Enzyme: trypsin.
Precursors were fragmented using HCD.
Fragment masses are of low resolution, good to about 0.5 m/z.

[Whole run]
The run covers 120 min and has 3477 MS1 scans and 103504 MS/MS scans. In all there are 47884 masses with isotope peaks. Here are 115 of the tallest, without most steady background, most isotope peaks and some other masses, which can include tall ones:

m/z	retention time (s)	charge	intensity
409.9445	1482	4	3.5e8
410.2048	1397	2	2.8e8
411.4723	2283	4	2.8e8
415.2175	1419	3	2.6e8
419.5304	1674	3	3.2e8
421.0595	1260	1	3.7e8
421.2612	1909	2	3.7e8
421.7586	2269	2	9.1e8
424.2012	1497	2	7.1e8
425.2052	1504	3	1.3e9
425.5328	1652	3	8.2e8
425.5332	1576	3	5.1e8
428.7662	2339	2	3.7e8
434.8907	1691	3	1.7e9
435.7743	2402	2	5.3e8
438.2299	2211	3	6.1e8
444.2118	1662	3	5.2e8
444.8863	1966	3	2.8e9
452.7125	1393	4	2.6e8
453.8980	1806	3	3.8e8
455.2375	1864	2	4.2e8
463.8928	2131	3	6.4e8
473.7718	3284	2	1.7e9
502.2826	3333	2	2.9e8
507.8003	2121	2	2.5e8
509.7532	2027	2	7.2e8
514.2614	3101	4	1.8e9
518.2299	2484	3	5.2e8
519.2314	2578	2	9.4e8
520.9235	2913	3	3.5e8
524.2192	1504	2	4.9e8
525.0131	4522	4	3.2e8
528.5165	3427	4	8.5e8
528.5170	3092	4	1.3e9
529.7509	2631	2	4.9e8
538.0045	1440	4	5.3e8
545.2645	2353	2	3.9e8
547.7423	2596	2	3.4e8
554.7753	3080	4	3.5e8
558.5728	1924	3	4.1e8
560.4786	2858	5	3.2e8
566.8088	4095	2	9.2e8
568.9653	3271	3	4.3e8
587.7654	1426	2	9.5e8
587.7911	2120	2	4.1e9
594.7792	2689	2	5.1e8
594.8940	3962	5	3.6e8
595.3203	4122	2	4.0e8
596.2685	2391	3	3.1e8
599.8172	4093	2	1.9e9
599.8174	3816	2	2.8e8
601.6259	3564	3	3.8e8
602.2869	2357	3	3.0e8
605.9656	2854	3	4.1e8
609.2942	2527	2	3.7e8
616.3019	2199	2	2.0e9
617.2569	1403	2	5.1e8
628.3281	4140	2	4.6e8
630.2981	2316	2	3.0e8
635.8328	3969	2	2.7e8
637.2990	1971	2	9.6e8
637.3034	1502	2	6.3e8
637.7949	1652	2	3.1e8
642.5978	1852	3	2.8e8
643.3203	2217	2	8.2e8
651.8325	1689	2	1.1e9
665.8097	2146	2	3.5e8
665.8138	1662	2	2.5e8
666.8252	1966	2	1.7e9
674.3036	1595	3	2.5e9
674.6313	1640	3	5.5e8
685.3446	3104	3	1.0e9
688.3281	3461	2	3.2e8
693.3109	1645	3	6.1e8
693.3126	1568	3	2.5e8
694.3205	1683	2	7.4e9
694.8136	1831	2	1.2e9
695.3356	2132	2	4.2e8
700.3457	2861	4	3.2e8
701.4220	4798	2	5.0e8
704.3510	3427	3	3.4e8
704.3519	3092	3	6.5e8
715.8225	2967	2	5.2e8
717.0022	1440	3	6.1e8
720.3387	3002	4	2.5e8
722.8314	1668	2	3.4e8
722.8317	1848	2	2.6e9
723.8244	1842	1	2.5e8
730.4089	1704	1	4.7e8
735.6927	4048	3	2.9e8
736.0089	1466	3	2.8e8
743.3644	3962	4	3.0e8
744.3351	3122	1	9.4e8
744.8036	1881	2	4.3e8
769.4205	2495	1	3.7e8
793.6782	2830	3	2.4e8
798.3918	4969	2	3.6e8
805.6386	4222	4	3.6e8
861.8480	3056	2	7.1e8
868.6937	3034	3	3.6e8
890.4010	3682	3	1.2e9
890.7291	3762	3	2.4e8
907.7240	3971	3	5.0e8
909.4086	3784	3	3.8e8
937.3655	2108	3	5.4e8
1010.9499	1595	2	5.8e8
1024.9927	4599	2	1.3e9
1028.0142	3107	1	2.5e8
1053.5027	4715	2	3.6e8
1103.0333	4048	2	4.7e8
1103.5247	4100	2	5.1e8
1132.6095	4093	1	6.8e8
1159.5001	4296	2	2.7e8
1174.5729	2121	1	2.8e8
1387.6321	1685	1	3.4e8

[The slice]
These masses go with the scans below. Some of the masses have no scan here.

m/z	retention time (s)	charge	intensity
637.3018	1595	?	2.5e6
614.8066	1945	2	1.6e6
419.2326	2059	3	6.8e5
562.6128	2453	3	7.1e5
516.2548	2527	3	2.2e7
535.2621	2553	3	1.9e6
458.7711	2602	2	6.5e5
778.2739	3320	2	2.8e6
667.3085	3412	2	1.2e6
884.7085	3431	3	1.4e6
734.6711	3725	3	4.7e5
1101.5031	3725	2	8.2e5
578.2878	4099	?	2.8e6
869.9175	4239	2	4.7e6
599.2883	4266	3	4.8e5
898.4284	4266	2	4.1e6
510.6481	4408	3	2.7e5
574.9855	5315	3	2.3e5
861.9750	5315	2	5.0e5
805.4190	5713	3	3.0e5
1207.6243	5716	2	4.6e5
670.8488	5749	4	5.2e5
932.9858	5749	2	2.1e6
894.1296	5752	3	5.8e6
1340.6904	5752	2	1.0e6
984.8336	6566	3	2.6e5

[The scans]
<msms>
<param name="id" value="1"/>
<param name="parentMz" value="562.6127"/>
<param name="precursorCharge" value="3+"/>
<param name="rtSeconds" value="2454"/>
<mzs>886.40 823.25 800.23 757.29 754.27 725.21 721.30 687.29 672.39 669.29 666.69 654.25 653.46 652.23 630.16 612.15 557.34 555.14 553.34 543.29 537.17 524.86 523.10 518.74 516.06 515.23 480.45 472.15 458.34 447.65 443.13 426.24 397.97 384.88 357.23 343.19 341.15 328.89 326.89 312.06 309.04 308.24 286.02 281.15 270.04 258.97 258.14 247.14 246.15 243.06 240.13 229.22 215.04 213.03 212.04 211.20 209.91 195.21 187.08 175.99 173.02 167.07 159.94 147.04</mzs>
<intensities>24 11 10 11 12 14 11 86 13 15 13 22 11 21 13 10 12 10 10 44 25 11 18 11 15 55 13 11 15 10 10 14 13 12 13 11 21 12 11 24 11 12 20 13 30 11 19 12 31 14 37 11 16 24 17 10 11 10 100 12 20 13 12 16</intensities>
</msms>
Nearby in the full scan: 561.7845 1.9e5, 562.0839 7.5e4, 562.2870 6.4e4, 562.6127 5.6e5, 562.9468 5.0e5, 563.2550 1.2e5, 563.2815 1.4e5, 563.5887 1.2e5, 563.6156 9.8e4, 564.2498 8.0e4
Interpretation: DVEKVEGELGDGPDVK (0.99)
Peak assignments: 147.04 y1; 187.08 a2; 215.04 b2; 246.15 y2; 343.19 y3-H2O; 458.34 y4; 472.15 b4; 515.23 y5; 516.06 y5+i; 543.29 a5; 630.16 y6; 669.29 y7-H2O; 687.29 y7; 757.29 b7; 886.40 b8

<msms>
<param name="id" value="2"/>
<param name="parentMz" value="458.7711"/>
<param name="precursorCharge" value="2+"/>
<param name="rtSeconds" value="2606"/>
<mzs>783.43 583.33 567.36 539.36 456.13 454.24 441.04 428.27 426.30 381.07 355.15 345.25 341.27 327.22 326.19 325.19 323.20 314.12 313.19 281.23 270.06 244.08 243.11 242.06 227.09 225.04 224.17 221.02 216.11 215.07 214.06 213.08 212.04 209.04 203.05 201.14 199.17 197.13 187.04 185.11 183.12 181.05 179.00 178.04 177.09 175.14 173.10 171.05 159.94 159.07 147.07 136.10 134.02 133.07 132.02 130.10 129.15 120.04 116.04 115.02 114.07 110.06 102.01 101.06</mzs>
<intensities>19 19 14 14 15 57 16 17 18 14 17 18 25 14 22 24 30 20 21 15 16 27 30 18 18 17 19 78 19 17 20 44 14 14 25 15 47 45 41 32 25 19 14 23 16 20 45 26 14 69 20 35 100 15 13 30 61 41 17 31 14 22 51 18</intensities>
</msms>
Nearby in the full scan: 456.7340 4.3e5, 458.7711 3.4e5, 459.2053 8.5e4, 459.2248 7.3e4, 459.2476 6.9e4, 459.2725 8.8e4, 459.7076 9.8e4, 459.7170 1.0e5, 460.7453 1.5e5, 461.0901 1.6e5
Interpretation: KLVIIESD (0.99)
Peak assignments: 101.06 a1; 134.02 y1; 203.05 y2-H2O; 221.02 y2; 224.17 b2-H2O; 242.06 b2; 313.19 a3; 323.20 b3-H2O; 341.27 b3; 454.24 b4; 567.36 b5; 783.43 b7

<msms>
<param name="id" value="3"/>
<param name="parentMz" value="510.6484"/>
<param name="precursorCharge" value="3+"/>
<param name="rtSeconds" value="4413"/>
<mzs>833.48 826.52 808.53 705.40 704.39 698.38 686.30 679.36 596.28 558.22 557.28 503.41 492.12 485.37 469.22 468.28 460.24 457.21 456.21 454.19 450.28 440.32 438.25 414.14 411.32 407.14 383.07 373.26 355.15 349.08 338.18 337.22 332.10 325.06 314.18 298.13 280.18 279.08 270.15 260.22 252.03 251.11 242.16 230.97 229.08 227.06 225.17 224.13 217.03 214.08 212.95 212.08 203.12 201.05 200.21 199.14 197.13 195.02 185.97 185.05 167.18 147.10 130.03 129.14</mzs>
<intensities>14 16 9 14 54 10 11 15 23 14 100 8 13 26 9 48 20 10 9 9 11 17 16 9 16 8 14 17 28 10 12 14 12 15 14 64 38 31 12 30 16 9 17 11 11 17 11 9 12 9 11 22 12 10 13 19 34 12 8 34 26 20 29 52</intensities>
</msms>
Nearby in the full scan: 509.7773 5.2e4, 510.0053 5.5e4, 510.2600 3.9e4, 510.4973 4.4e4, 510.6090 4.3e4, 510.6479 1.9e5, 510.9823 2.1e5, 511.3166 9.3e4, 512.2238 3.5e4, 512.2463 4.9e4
Interpretation: KLLLQTEFPSLLK (0.99)
Peak assignments: 129.14 y1-H2O; 147.10 y1; 224.13 b2-H2O; 242.16 b2; 260.22 y2; 279.08 y5(2+); 337.22 b3-H2O; 355.15 b3 or y3-H2O; 373.26 y3; 440.32 a4; 450.28 b4-H2O; 460.24 y4; 468.28 b4; 469.22 b4+i; 557.28 y5; 558.22 y5+i; 596.28 b5; 679.36 b6-H2O; 704.39 y6; 705.40 y6+i; 826.52 b7; 833.48 y7

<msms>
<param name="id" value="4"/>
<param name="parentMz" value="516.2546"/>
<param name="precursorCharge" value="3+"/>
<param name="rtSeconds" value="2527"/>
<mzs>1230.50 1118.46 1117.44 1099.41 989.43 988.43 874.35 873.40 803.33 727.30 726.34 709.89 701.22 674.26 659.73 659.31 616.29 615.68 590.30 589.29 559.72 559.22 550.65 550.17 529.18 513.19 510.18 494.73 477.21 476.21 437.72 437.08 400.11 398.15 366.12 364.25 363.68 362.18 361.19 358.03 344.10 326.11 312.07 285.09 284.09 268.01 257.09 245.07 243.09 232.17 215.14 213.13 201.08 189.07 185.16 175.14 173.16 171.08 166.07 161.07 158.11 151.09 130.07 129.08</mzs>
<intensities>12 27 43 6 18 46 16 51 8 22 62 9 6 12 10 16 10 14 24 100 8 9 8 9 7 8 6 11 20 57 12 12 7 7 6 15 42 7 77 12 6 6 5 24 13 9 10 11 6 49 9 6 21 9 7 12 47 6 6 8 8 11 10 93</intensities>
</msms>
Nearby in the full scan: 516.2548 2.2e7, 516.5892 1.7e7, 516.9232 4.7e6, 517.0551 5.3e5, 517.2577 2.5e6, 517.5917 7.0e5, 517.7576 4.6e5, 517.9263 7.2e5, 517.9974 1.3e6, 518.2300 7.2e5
Interpretation: KTSLEDFHLDEGR (0.99)
Peak assignments: 158.11 y1-NH3; 175.14 y1; 213.13 b2-NH3; 215.14 y2-NH3; 232.17 y2; 243.09 y6(3+); 344.10 y3-NH3; 358.03 b9(3+); 361.19 y3; 362.18 y3+i; 363.68 y6(2+); 437.08 y7(2+); 476.21 y4; 477.21 y4+i; 494.73 y8(2+); 559.72 y9(2+); 589.29 y5; 590.30 y5+i; 615.68 y10(2+); 659.31 y11(2+); 674.26 b6; 709.89 y12(2+); 726.34 y6; 727.30 y6+i; 803.33 b7-H2O; 873.40 y7; 874.35 y7+i; 988.43 y8; 989.43 y8+i; 1099.41 y9-H2O; 1117.44 y9; 1118.46 y9+i; 1230.50 y10

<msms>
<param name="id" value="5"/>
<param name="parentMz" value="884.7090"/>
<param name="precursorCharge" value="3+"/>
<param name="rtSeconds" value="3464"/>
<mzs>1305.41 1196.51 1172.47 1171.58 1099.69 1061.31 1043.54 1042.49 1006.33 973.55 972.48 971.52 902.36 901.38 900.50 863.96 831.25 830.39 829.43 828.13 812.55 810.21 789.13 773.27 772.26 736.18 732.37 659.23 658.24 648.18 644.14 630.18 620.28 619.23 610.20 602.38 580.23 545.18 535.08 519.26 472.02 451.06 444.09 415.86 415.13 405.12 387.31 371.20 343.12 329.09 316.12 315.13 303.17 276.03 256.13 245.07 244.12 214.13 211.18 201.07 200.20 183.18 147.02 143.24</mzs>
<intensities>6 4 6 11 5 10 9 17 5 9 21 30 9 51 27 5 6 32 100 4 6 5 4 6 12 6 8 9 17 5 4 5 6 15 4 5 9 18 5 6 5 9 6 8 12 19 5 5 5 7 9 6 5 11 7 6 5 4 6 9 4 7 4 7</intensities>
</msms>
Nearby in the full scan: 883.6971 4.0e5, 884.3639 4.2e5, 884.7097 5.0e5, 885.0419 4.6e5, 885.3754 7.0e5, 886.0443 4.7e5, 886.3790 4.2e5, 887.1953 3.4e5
Interpretation: no peptide assigned

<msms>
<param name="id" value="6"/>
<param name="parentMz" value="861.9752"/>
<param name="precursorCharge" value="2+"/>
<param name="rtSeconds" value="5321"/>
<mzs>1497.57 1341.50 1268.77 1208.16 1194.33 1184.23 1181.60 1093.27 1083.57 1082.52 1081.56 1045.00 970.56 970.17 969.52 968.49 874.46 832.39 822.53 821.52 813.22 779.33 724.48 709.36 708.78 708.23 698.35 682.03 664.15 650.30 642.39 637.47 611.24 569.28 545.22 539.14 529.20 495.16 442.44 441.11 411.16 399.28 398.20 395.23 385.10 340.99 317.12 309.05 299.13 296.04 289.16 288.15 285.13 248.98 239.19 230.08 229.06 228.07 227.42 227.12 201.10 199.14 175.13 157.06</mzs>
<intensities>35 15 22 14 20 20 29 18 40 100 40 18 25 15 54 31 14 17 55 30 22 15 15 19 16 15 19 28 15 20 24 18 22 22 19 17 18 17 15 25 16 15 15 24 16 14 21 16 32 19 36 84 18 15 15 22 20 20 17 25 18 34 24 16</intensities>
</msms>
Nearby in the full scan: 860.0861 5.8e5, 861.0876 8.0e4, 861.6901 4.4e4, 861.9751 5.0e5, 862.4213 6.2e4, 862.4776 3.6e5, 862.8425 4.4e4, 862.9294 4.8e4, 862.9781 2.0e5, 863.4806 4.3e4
Interpretation: LINDSVLFLAAYDLR (0.50); else LLNDSVLFLAAYDLR (0.50)
I/L variants: identical fragment masses.
Peak assignments, assuming the first: 157.06 y1-H2O; 175.13 y1; 199.14 a2; 227.12 b2; 288.15 y2; 385.10 y3-H2O; 411.16 y7(2+); 642.39 b6; 708.23 y6; 821.52 y7; 874.46 a8; 968.49 y8; 1081.56 y9

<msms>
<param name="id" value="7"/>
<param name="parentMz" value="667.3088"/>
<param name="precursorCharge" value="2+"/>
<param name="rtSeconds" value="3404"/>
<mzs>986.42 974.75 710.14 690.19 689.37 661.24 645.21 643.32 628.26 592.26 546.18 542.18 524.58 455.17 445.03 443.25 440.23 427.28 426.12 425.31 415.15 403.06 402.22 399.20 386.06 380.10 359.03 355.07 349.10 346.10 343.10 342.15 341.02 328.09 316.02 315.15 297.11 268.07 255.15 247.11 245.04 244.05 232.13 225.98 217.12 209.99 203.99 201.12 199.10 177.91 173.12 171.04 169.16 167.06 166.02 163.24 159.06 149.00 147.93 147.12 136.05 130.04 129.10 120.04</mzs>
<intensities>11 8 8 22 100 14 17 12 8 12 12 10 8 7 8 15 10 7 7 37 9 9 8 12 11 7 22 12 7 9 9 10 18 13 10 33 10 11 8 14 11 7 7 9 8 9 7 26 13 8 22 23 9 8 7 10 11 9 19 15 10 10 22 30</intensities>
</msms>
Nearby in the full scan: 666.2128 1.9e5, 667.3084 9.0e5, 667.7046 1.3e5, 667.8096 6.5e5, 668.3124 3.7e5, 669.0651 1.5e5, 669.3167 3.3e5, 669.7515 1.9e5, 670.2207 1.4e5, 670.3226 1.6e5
Interpretation: AENAC[+57.0215]VPPFTVE (0.99)
Peak assignments: 120.04 imm F; 147.93 y1; 173.12 a2; 201.12 b2; 247.11 y2; 297.11 b3-H2O; 315.15 b3; 386.06 b4; 546.18 b5; 592.26 y5; 628.26 b6-NH3; 645.21 b6; 689.37 y6; 690.19 y6+i; 986.42 b9

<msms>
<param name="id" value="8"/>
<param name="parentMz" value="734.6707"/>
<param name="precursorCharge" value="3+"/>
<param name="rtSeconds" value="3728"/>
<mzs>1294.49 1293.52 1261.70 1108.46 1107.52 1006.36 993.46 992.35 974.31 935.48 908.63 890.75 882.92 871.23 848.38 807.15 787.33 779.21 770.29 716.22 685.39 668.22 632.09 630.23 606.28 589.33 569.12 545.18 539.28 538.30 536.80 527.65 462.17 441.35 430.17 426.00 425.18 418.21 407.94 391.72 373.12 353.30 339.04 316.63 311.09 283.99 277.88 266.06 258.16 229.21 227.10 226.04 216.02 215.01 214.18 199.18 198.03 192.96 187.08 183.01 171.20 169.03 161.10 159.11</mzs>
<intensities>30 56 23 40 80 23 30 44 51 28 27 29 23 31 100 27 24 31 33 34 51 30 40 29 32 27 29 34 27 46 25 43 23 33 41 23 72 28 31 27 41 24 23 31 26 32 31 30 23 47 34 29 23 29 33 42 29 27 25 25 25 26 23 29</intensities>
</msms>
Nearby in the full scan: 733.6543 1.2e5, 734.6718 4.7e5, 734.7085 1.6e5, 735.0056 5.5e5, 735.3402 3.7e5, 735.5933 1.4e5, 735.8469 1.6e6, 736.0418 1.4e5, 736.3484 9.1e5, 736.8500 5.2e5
Interpretation: [+57.0215]-YGTTTSQLDADGSYFLYSR (0.60); else anything else (0.40)
Peak assignments: 425.18 y3; 426.00 y3+i; 462.17 b4-H2O; 538.30 y4; 668.22 b6; 685.39 y5; 848.38 y6; 935.48 y7; 992.35 y8; 993.46 y8+i; 1107.52 y9; 1108.46 y9+i; 1293.52 y11; 1294.49 y11+i

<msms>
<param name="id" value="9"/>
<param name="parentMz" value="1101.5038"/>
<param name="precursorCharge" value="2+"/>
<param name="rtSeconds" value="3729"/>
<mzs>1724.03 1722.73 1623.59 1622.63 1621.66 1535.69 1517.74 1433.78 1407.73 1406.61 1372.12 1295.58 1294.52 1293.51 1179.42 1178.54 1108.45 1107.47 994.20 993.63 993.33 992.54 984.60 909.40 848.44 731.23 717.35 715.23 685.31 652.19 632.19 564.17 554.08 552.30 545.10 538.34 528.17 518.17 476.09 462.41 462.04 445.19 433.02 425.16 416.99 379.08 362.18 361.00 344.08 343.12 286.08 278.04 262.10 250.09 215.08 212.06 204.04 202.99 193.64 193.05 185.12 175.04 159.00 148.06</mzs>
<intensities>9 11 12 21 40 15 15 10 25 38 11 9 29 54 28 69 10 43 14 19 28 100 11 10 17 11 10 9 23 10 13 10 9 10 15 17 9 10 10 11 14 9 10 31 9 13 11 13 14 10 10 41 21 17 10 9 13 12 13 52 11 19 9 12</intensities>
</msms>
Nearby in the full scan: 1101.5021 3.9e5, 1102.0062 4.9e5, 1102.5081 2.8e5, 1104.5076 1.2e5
Interpretation: [+57.0215]-YGTTTSQLDADGSYFLYSR (0.60); else anything else (0.40)
Peak assignments: 175.04 y1; 193.05 a1; 250.09 a2; 262.10 y2; 278.04 b2; 379.08 b3; 425.16 y3; 538.34 y4; 564.17 b5-NH3; 685.31 y5; 848.44 y6; 909.40 b8; 992.54 y8; 1107.47 y9; 1108.45 y9+i; 1178.54 y10; 1179.42 y10+i; 1293.51 y11; 1294.52 y11+i; 1406.61 y12; 1407.73 y12+i; 1517.74 b14 or y13-NH3; 1621.66 y14; 1622.63 y14+i; 1722.73 y15

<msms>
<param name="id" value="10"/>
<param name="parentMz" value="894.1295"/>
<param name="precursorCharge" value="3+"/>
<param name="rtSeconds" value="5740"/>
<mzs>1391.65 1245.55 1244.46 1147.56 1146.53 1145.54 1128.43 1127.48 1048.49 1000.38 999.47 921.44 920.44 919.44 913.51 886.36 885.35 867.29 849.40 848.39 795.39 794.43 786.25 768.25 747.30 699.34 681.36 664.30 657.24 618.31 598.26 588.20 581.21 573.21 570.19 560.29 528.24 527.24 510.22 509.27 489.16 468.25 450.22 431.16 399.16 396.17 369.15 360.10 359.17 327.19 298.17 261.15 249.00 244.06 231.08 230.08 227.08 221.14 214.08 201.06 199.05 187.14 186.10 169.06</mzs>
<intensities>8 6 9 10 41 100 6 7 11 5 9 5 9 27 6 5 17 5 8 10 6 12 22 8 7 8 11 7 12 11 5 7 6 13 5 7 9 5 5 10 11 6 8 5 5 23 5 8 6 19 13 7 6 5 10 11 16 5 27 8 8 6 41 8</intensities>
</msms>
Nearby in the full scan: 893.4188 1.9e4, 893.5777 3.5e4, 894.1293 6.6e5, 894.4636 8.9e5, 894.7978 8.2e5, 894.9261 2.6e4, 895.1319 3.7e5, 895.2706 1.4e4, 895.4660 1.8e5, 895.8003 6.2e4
Interpretation: NVLSIATITFTQFVPEATEEEVNK (0.99)
Peak assignments: 186.10 a2; 214.08 b2; 244.06 y2-NH3; 261.15 y2; 327.19 b3; 360.10 y3; 396.17 b4-H2O; 489.16 y4; 509.27 b5-H2O; 527.24 b5; 573.21 y10(2+); 598.26 b6; 618.31 y5; 681.36 b7-H2O; 699.34 b7; 747.30 y6; 768.25 b14(2+); 794.43 b8-H2O; 848.39 y7; 913.51 b9; 919.44 y8; 920.44 y8+i; 1048.49 y9; 1127.48 y10-H2O; 1128.43 y10-H2O+i; 1145.54 y10; 1146.53 y10+i; 1244.46 y11; 1245.55 y11+i; 1391.65 y12

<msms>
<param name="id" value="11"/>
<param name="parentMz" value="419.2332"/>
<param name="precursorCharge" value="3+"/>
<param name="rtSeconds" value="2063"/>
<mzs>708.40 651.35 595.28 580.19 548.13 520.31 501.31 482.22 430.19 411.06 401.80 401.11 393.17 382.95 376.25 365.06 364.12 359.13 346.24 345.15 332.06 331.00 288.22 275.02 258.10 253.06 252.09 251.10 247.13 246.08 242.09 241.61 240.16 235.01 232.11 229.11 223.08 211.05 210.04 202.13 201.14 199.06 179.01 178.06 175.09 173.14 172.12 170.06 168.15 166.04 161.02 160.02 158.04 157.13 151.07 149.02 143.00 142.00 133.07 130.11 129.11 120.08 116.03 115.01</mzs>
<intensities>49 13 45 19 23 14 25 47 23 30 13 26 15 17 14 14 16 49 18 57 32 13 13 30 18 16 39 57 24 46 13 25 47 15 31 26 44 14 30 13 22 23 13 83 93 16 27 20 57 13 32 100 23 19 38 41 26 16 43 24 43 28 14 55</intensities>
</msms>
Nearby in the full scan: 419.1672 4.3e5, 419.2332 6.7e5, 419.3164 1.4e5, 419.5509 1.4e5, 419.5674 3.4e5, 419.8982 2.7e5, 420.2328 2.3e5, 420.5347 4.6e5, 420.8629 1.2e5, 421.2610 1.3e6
Interpretation: C[+57.0215]LHHLLHLGR (0.99)
Peak assignments: 133.07 a1; 158.04 y1-NH3; 175.09 y1; 232.11 y2; 241.61 y4(2+); 246.08 a2; 345.15 y3; 393.17 b3-H2O; 411.06 b3; 482.22 y4; 595.28 y5; 708.40 y6

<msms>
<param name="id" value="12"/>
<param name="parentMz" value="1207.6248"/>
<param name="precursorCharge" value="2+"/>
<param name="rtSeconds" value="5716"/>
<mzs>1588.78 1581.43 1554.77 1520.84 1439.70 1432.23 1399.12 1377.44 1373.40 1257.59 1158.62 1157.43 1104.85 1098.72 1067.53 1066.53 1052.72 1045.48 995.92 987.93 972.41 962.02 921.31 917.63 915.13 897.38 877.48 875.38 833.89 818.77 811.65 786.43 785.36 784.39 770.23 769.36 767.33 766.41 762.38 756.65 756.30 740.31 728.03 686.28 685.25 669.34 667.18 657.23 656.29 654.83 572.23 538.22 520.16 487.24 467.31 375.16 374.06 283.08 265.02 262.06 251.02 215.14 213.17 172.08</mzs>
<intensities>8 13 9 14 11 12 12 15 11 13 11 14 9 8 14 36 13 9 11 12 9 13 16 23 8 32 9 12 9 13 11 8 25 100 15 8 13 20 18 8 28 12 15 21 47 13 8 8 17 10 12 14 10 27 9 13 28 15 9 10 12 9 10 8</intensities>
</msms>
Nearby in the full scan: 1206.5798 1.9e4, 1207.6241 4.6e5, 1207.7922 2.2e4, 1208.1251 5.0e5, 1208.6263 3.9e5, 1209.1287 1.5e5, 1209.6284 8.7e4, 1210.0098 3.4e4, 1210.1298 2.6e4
Interpretation: LHTDAFVPGQPFELQFLVLEN (0.99)
Peak assignments: 251.02 b2; 262.06 y2; 467.31 b4; 520.16 b5-H2O; 538.22 b5; 667.18 b6-H2O; 685.25 b6; 686.28 b6+i; 756.30 a7; 766.41 b7-H2O; 767.33 b7-H2O+i; 784.39 b7; 785.36 b7+i; 1066.53 b10; 1067.53 b10+i; 1439.70 b13

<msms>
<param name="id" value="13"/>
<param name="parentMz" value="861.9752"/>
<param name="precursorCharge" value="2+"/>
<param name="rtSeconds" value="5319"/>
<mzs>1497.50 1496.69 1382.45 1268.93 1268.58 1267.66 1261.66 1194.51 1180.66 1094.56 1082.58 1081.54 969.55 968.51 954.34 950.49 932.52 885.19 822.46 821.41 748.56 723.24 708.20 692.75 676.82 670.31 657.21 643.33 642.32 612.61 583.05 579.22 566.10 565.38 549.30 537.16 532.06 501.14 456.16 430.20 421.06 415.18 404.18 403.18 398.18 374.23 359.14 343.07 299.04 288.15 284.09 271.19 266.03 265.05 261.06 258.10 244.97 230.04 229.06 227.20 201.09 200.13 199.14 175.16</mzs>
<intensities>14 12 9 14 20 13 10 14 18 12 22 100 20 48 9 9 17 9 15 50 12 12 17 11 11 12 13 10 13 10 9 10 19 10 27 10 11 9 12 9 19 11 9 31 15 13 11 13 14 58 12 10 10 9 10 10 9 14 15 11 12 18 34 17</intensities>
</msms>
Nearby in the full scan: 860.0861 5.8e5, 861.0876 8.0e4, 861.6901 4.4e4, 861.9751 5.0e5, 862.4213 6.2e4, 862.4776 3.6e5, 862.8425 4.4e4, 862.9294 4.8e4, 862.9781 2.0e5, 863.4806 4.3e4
Interpretation: LINDSVLFLAAYDLR (0.98)
Peak assignments: 175.16 y1; 199.14 a2; 227.20 b2; 288.15 y2; 403.18 y3; 404.18 y3+i; 456.16 b4; 642.32 b6; 708.20 y6; 821.41 y7; 822.46 y7+i; 950.49 y8-H2O; 968.51 y8; 969.55 y8+i; 1081.54 y9; 1082.58 y9+i; 1180.66 y10; 1267.66 y11; 1496.69 y13

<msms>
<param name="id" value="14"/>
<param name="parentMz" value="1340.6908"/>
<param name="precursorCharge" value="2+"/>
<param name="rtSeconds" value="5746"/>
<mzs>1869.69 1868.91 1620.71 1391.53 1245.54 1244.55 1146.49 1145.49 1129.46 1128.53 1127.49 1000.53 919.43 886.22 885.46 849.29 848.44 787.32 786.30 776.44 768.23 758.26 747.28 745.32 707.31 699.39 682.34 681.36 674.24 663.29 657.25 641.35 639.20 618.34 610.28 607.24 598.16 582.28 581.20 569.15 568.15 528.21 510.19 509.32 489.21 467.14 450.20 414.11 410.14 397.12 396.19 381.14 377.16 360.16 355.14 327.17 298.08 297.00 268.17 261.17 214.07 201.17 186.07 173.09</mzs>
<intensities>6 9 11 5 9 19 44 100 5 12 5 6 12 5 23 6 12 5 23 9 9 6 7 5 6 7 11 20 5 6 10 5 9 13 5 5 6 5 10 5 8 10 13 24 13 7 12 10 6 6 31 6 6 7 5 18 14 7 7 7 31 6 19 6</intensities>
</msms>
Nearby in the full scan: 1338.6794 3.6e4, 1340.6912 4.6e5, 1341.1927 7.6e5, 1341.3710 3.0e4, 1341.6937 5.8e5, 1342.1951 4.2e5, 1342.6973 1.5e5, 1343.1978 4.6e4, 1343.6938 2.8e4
The same neutral mass as scan 10, at another charge and at about the same time. Shared peaks include that scan's y4, y5, y6, y7, y8, y10, y11 and y12.
Interpretation: NVLSIATITFTQFVPEATEEEVNK (0.99)
Peak assignments: 186.07 a2; 214.07 b2; 261.17 y2; 327.17 b3; 360.16 y3; 396.19 b4-H2O; 414.11 b4; 489.21 y4; 509.32 b5-H2O; 581.20 b6-NH3; 618.34 y5; 681.36 b7-H2O; 699.39 b7; 747.28 y6; 848.44 y7; 849.29 y7+i; 885.46 a9; 919.43 y8; 1127.49 y10-H2O; 1128.53 y10-NH3; 1129.46 y10-NH3+i; 1145.49 y10; 1146.49 y10+i; 1244.55 y11; 1245.54 y11+i; 1391.53 y12; 1620.71 y14; 1868.91 y16

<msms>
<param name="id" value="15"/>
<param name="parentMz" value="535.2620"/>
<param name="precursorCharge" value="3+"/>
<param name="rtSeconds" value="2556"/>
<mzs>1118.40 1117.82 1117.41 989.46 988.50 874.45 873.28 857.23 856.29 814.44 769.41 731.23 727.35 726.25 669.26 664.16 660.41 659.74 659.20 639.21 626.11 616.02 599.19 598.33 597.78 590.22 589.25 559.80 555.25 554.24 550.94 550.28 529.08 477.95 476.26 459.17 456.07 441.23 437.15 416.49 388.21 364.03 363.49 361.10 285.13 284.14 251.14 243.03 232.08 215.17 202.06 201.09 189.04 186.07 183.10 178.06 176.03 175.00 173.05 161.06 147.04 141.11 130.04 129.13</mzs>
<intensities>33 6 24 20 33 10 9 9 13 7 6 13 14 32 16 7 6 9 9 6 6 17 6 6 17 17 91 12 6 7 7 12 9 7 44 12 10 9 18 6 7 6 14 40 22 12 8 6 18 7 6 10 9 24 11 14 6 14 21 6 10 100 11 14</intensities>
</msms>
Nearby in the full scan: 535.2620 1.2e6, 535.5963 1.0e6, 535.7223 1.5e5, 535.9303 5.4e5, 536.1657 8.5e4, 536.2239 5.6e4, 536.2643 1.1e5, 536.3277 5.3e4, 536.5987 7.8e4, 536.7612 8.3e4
Against scan 4, the neutral mass is about 57.02 Da heavier. Recurring here: scan 4's y6(2+), y6(3+), y7, y7(2+), y8, y9, y10(2+) and y11(2+). Moved by the same mass: scan 4's b6 to 731.23.
Interpretation: [+57.0215]-KTSLEDFHLDEGR (0.60); else K[+57.0215]TSLEDFHLDEGR (0.20); else anything else (0.20)
The site of the modification is ambiguous.
Peak assignments, assuming the first: 175.00 y1; 186.07 b1; 232.08 y2; 243.03 y6(3+); 361.10 y3; 363.49 y6(2+); 437.15 y7(2+); 459.17 y4-NH3 or a4; 476.26 y4; 550.28 y9-H2O(2+); 589.25 y5; 590.22 y5+i; 598.33 b5-H2O; 616.02 y10(2+); 659.74 y11(2+); 726.25 y6; 727.35 y6+i; 731.23 b6; 856.29 y7-NH3; 857.23 y7-NH3+i; 873.28 y7; 988.50 y8; 989.46 y8+i; 1117.41 y9

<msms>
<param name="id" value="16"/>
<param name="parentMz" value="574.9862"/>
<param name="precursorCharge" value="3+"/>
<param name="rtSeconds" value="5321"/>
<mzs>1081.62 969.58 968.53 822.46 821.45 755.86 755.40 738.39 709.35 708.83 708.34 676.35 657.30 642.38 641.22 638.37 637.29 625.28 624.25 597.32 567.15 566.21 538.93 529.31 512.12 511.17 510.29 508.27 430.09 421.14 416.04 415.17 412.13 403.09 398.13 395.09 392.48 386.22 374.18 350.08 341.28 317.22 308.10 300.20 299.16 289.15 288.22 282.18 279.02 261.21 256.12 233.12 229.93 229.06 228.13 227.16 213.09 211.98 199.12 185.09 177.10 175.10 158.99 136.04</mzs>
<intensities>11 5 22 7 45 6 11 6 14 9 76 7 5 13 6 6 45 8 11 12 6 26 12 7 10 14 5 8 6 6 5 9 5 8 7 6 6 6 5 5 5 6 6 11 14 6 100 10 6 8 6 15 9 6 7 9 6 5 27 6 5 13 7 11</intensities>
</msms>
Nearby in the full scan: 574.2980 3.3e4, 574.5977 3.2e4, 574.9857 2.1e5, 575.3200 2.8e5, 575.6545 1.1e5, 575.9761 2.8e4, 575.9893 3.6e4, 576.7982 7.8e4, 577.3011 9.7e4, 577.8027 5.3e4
Same neutral mass as scan 13, in a different charge state and at about the same time. Shared peaks include that scan's b6, y1, y2, y3, y6, y7, y8 and y9.
Interpretation: LINDSVLFLAAYDLR (0.98)
Peak assignments: 136.04 imm Y; 175.10 y1; 199.12 a2; 227.16 b2; 288.22 y2; 341.28 b3; 386.22 y3-NH3; 403.09 y3; 508.27 b9(2+); 566.21 y4; 567.15 y4+i; 624.25 b6-H2O; 637.29 y5; 638.37 y5+i; 642.38 b6; 708.34 y6; 738.39 b7-NH3; 755.40 b7; 821.45 y7; 822.46 y7+i; 968.53 y8; 969.58 y8+i; 1081.62 y9

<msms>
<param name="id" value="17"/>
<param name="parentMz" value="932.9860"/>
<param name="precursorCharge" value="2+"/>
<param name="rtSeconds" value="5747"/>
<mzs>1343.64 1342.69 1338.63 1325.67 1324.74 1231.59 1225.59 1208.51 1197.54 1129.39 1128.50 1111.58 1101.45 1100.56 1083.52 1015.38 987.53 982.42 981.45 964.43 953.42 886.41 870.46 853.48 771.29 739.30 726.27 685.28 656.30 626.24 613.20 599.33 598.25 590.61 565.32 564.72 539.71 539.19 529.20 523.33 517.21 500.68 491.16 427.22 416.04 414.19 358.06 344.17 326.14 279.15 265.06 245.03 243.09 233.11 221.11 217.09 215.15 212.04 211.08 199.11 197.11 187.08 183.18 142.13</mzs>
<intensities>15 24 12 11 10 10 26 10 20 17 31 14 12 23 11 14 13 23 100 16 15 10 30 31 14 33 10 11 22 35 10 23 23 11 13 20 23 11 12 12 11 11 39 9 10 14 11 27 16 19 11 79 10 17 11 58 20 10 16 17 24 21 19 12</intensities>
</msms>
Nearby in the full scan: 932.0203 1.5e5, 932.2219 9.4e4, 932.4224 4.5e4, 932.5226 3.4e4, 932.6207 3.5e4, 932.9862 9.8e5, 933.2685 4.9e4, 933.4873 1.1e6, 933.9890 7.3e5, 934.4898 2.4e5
Interpretation: LTFPLDYHLNQPFIF (0.70); else LTFPLDYHLNQPFLF (0.20)
I/L variants: identical fragment masses.
Peak assignments, assuming the first: 187.08 a2; 197.11 b2-H2O; 215.15 b2; 279.15 y2; 344.17 b3-H2O; 523.33 y4; 987.53 b8; 1015.38 y8; 1100.56 b9; 1101.45 b9+i; 1197.54 b10-NH3; 1324.74 b11-H2O; 1325.67 b11-NH3; 1342.69 b11; 1343.64 b11+i

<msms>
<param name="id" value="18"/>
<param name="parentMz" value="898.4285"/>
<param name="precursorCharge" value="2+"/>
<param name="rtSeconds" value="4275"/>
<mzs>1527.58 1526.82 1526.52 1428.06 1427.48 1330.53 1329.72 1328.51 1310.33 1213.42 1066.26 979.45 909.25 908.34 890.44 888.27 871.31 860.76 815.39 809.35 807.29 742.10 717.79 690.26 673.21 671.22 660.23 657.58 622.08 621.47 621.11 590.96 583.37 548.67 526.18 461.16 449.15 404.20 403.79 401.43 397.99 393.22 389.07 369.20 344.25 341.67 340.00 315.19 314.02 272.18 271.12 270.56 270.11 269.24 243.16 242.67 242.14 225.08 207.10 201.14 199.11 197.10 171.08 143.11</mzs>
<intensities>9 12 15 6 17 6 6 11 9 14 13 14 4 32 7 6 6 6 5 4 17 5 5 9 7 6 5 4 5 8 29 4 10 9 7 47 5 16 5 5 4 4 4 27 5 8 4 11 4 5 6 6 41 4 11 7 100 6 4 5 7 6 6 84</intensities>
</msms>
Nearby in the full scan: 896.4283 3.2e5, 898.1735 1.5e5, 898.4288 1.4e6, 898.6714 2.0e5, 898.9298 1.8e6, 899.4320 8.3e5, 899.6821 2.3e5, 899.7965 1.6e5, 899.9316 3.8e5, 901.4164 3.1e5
Interpretation: [+57.0215]-LVVVDFSATWC[+57.0215]GPC[+57.0215]K (0.85); else anything else (0.15)
Peak assignments: 143.11 a1; 171.08 b1; 242.14 a2; 270.11 b2; 369.20 b3; 404.20 y3; 461.16 y4; 583.37 b5; 621.11 y5; 807.29 y6; 888.27 b8; 908.34 y7; 909.25 y7+i; 979.45 y8; 1066.26 y9; 1213.42 y10; 1328.51 y11; 1427.48 y12; 1526.52 y13

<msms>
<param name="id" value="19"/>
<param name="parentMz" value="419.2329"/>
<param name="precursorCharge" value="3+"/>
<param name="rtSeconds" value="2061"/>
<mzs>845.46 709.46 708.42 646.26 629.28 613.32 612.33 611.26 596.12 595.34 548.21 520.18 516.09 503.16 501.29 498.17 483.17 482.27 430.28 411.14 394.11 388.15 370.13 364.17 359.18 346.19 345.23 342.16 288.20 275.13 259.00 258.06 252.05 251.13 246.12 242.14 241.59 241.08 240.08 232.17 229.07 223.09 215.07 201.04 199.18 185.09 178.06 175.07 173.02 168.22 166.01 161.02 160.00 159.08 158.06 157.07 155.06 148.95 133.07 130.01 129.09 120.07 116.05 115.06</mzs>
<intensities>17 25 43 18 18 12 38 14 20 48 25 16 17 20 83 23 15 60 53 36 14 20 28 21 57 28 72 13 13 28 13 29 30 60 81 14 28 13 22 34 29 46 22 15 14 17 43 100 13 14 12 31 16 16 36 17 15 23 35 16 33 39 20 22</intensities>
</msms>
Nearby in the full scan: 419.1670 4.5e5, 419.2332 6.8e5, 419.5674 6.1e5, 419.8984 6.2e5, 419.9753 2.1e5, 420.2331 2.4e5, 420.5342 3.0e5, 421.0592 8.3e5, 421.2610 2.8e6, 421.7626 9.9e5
Same precursor as scan 11 and at about the same time. The peaks in common include scan 11's b3, y1, y2, y3, y4, y4(2+), y5 and y6.
Interpretation: C[+57.0215]LHHLLHLGR (0.99)
Peak assignments: 133.07 a1; 157.07 y1-H2O; 175.07 y1; 215.07 y2-NH3; 232.17 y2; 241.59 y4(2+); 246.12 a2; 345.23 y3; 388.15 b6(2+); 411.14 b3; 482.27 y4; 483.17 y4+i; 520.18 a4; 548.21 b4; 595.34 y5; 708.42 y6; 709.46 y6+i; 845.46 y7

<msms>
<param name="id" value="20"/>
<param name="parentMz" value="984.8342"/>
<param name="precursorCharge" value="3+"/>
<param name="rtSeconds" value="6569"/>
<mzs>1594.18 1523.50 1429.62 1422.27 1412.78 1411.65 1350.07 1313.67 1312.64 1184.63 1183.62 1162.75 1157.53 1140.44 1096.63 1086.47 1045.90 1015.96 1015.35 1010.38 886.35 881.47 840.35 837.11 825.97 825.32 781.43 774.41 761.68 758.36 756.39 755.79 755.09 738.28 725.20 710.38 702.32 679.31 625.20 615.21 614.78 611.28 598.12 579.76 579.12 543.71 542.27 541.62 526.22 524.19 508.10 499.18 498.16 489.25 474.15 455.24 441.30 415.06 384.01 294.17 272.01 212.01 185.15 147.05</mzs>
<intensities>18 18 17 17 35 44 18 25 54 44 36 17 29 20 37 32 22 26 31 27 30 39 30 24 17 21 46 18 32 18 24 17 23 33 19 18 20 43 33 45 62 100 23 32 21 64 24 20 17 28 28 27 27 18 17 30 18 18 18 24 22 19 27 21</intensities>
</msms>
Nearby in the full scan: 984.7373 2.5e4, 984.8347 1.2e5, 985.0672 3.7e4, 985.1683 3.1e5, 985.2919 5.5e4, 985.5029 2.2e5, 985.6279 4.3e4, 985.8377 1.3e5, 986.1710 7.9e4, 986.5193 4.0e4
Interpretation: not identified

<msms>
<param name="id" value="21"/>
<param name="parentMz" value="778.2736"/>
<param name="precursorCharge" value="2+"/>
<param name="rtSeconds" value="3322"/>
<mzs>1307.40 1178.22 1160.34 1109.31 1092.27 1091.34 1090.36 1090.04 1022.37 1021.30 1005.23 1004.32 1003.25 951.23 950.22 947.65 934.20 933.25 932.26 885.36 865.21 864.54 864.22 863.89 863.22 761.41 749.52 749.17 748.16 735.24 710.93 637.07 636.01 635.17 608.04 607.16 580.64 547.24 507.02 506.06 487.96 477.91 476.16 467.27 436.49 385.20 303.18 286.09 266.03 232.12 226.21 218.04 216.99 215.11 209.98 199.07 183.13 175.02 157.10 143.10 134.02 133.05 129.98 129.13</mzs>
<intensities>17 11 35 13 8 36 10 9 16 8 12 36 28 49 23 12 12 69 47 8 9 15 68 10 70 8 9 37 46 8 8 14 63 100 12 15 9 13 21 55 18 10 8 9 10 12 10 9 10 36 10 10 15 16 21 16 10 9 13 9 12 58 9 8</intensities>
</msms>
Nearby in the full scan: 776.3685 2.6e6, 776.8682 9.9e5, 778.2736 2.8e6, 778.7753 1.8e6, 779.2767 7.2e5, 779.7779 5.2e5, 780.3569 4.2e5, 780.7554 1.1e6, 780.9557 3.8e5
Interpretation: M[+15.9949]DEDGGGGEGGGGEC[+57.0215]R (0.35); else anything else (0.65)
Peak assignments: 157.10 y1-H2O; 175.02 y1; 635.17 y6; 735.24 b8

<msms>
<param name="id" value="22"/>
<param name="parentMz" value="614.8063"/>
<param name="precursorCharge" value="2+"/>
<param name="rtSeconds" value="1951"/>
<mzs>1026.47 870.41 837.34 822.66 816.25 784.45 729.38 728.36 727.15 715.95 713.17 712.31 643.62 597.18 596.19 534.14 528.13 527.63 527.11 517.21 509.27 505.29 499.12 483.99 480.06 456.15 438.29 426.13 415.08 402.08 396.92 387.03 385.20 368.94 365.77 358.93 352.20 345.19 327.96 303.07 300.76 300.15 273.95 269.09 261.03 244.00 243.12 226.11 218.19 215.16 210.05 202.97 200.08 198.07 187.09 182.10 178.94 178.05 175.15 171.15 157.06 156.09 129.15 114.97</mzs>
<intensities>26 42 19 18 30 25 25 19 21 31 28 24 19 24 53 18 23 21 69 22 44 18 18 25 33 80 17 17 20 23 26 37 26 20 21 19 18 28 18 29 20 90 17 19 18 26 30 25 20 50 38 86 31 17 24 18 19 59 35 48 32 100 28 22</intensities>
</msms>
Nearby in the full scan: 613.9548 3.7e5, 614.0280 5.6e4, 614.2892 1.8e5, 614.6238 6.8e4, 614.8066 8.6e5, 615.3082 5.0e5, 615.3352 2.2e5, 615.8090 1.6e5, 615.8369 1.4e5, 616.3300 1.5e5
Interpretation: IGELSPDDKAPS (0.99)
Peak assignments: 171.15 b2; 202.97 y2; 273.95 y3; 300.15 b3; 385.20 a4 or y4-NH3; 402.08 y4; 499.12 y5-H2O; 517.21 y5; 712.31 b7; 729.38 y7; 816.25 y8; 1026.47 b10

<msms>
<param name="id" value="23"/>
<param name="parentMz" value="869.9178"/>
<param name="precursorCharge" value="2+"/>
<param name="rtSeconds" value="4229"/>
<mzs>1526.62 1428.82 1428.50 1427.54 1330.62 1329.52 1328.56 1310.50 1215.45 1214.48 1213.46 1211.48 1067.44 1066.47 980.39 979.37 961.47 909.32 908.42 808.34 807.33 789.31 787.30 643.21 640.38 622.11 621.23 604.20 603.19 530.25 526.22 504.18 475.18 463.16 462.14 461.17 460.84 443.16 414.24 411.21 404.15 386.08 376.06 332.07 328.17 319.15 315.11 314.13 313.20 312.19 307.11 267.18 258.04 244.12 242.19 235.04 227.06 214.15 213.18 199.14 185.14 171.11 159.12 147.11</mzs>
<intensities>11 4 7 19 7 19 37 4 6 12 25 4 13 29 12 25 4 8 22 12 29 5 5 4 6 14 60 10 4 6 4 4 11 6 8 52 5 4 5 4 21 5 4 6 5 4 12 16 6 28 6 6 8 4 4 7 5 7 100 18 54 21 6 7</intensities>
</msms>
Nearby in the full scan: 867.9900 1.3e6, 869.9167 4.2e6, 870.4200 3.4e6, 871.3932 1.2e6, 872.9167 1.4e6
Against scan 18, the neutral mass is about 57.02 Da lighter. Shared peaks include that scan's y6, y7, y8, y9, y10, y11, y12 and y13. Shifted by that mass: that scan's b2 to 213.18, b3 to 312.19, b5 to 526.22.
Interpretation: LVVVDFSATWC[+57.0215]GPC[+57.0215]K (0.99)
Peak assignments: 147.11 y1; 159.12 imm W; 185.14 a2; 213.18 b2; 307.11 y2; 312.19 b3; 386.08 y3-H2O; 404.15 y3; 411.21 b4; 443.16 y4-H2O; 461.17 y4; 462.14 y4+i; 526.22 b5; 603.19 y5-H2O; 604.20 y5-NH3; 621.23 y5; 622.11 y5+i; 789.31 y6-H2O; 807.33 y6; 808.34 y6+i; 908.42 y7; 909.32 y7+i; 961.47 y8-H2O; 979.37 y8; 980.39 y8+i; 1066.47 y9; 1067.44 y9+i; 1213.46 y10; 1214.48 y10+i; 1310.50 y11-H2O; 1328.56 y11; 1329.52 y11+i; 1427.54 y12; 1428.50 y12+i; 1526.62 y13

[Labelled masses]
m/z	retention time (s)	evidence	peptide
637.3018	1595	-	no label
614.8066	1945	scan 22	IGELSPDDKAPS
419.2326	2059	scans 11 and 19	C[+57.0215]LHHLLHLGR
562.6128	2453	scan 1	DVEKVEGELGDGPDVK
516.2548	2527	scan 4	KTSLEDFHLDEGR
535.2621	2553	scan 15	[+57.0215]-KTSLEDFHLDEGR (uncertain)
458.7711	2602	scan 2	KLVIIESD
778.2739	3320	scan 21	M[+15.9949]DEDGGGGEGGGGEC[+57.0215]R (only a guess)
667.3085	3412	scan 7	AENAC[+57.0215]VPPFTVE
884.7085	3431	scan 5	no label
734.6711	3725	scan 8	[+57.0215]-YGTTTSQLDADGSYFLYSR (uncertain)
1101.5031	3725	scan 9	[+57.0215]-YGTTTSQLDADGSYFLYSR (uncertain)
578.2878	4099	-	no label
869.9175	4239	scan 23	LVVVDFSATWC[+57.0215]GPC[+57.0215]K
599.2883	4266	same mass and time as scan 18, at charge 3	[+57.0215]-LVVVDFSATWC[+57.0215]GPC[+57.0215]K
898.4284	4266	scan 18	[+57.0215]-LVVVDFSATWC[+57.0215]GPC[+57.0215]K
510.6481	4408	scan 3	KLLLQTEFPSLLK
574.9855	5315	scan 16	LINDSVLFLAAYDLR
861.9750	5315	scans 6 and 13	LINDSVLFLAAYDLR
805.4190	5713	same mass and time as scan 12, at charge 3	LHTDAFVPGQPFELQFLVLEN
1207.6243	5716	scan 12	LHTDAFVPGQPFELQFLVLEN
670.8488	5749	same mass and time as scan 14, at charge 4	NVLSIATITFTQFVPEATEEEVNK
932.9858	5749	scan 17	LTFPLDYHLNQPFIF (I or L uncertain)
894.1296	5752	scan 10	NVLSIATITFTQFVPEATEEEVNK
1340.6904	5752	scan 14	NVLSIATITFTQFVPEATEEEVNK
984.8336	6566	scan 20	no label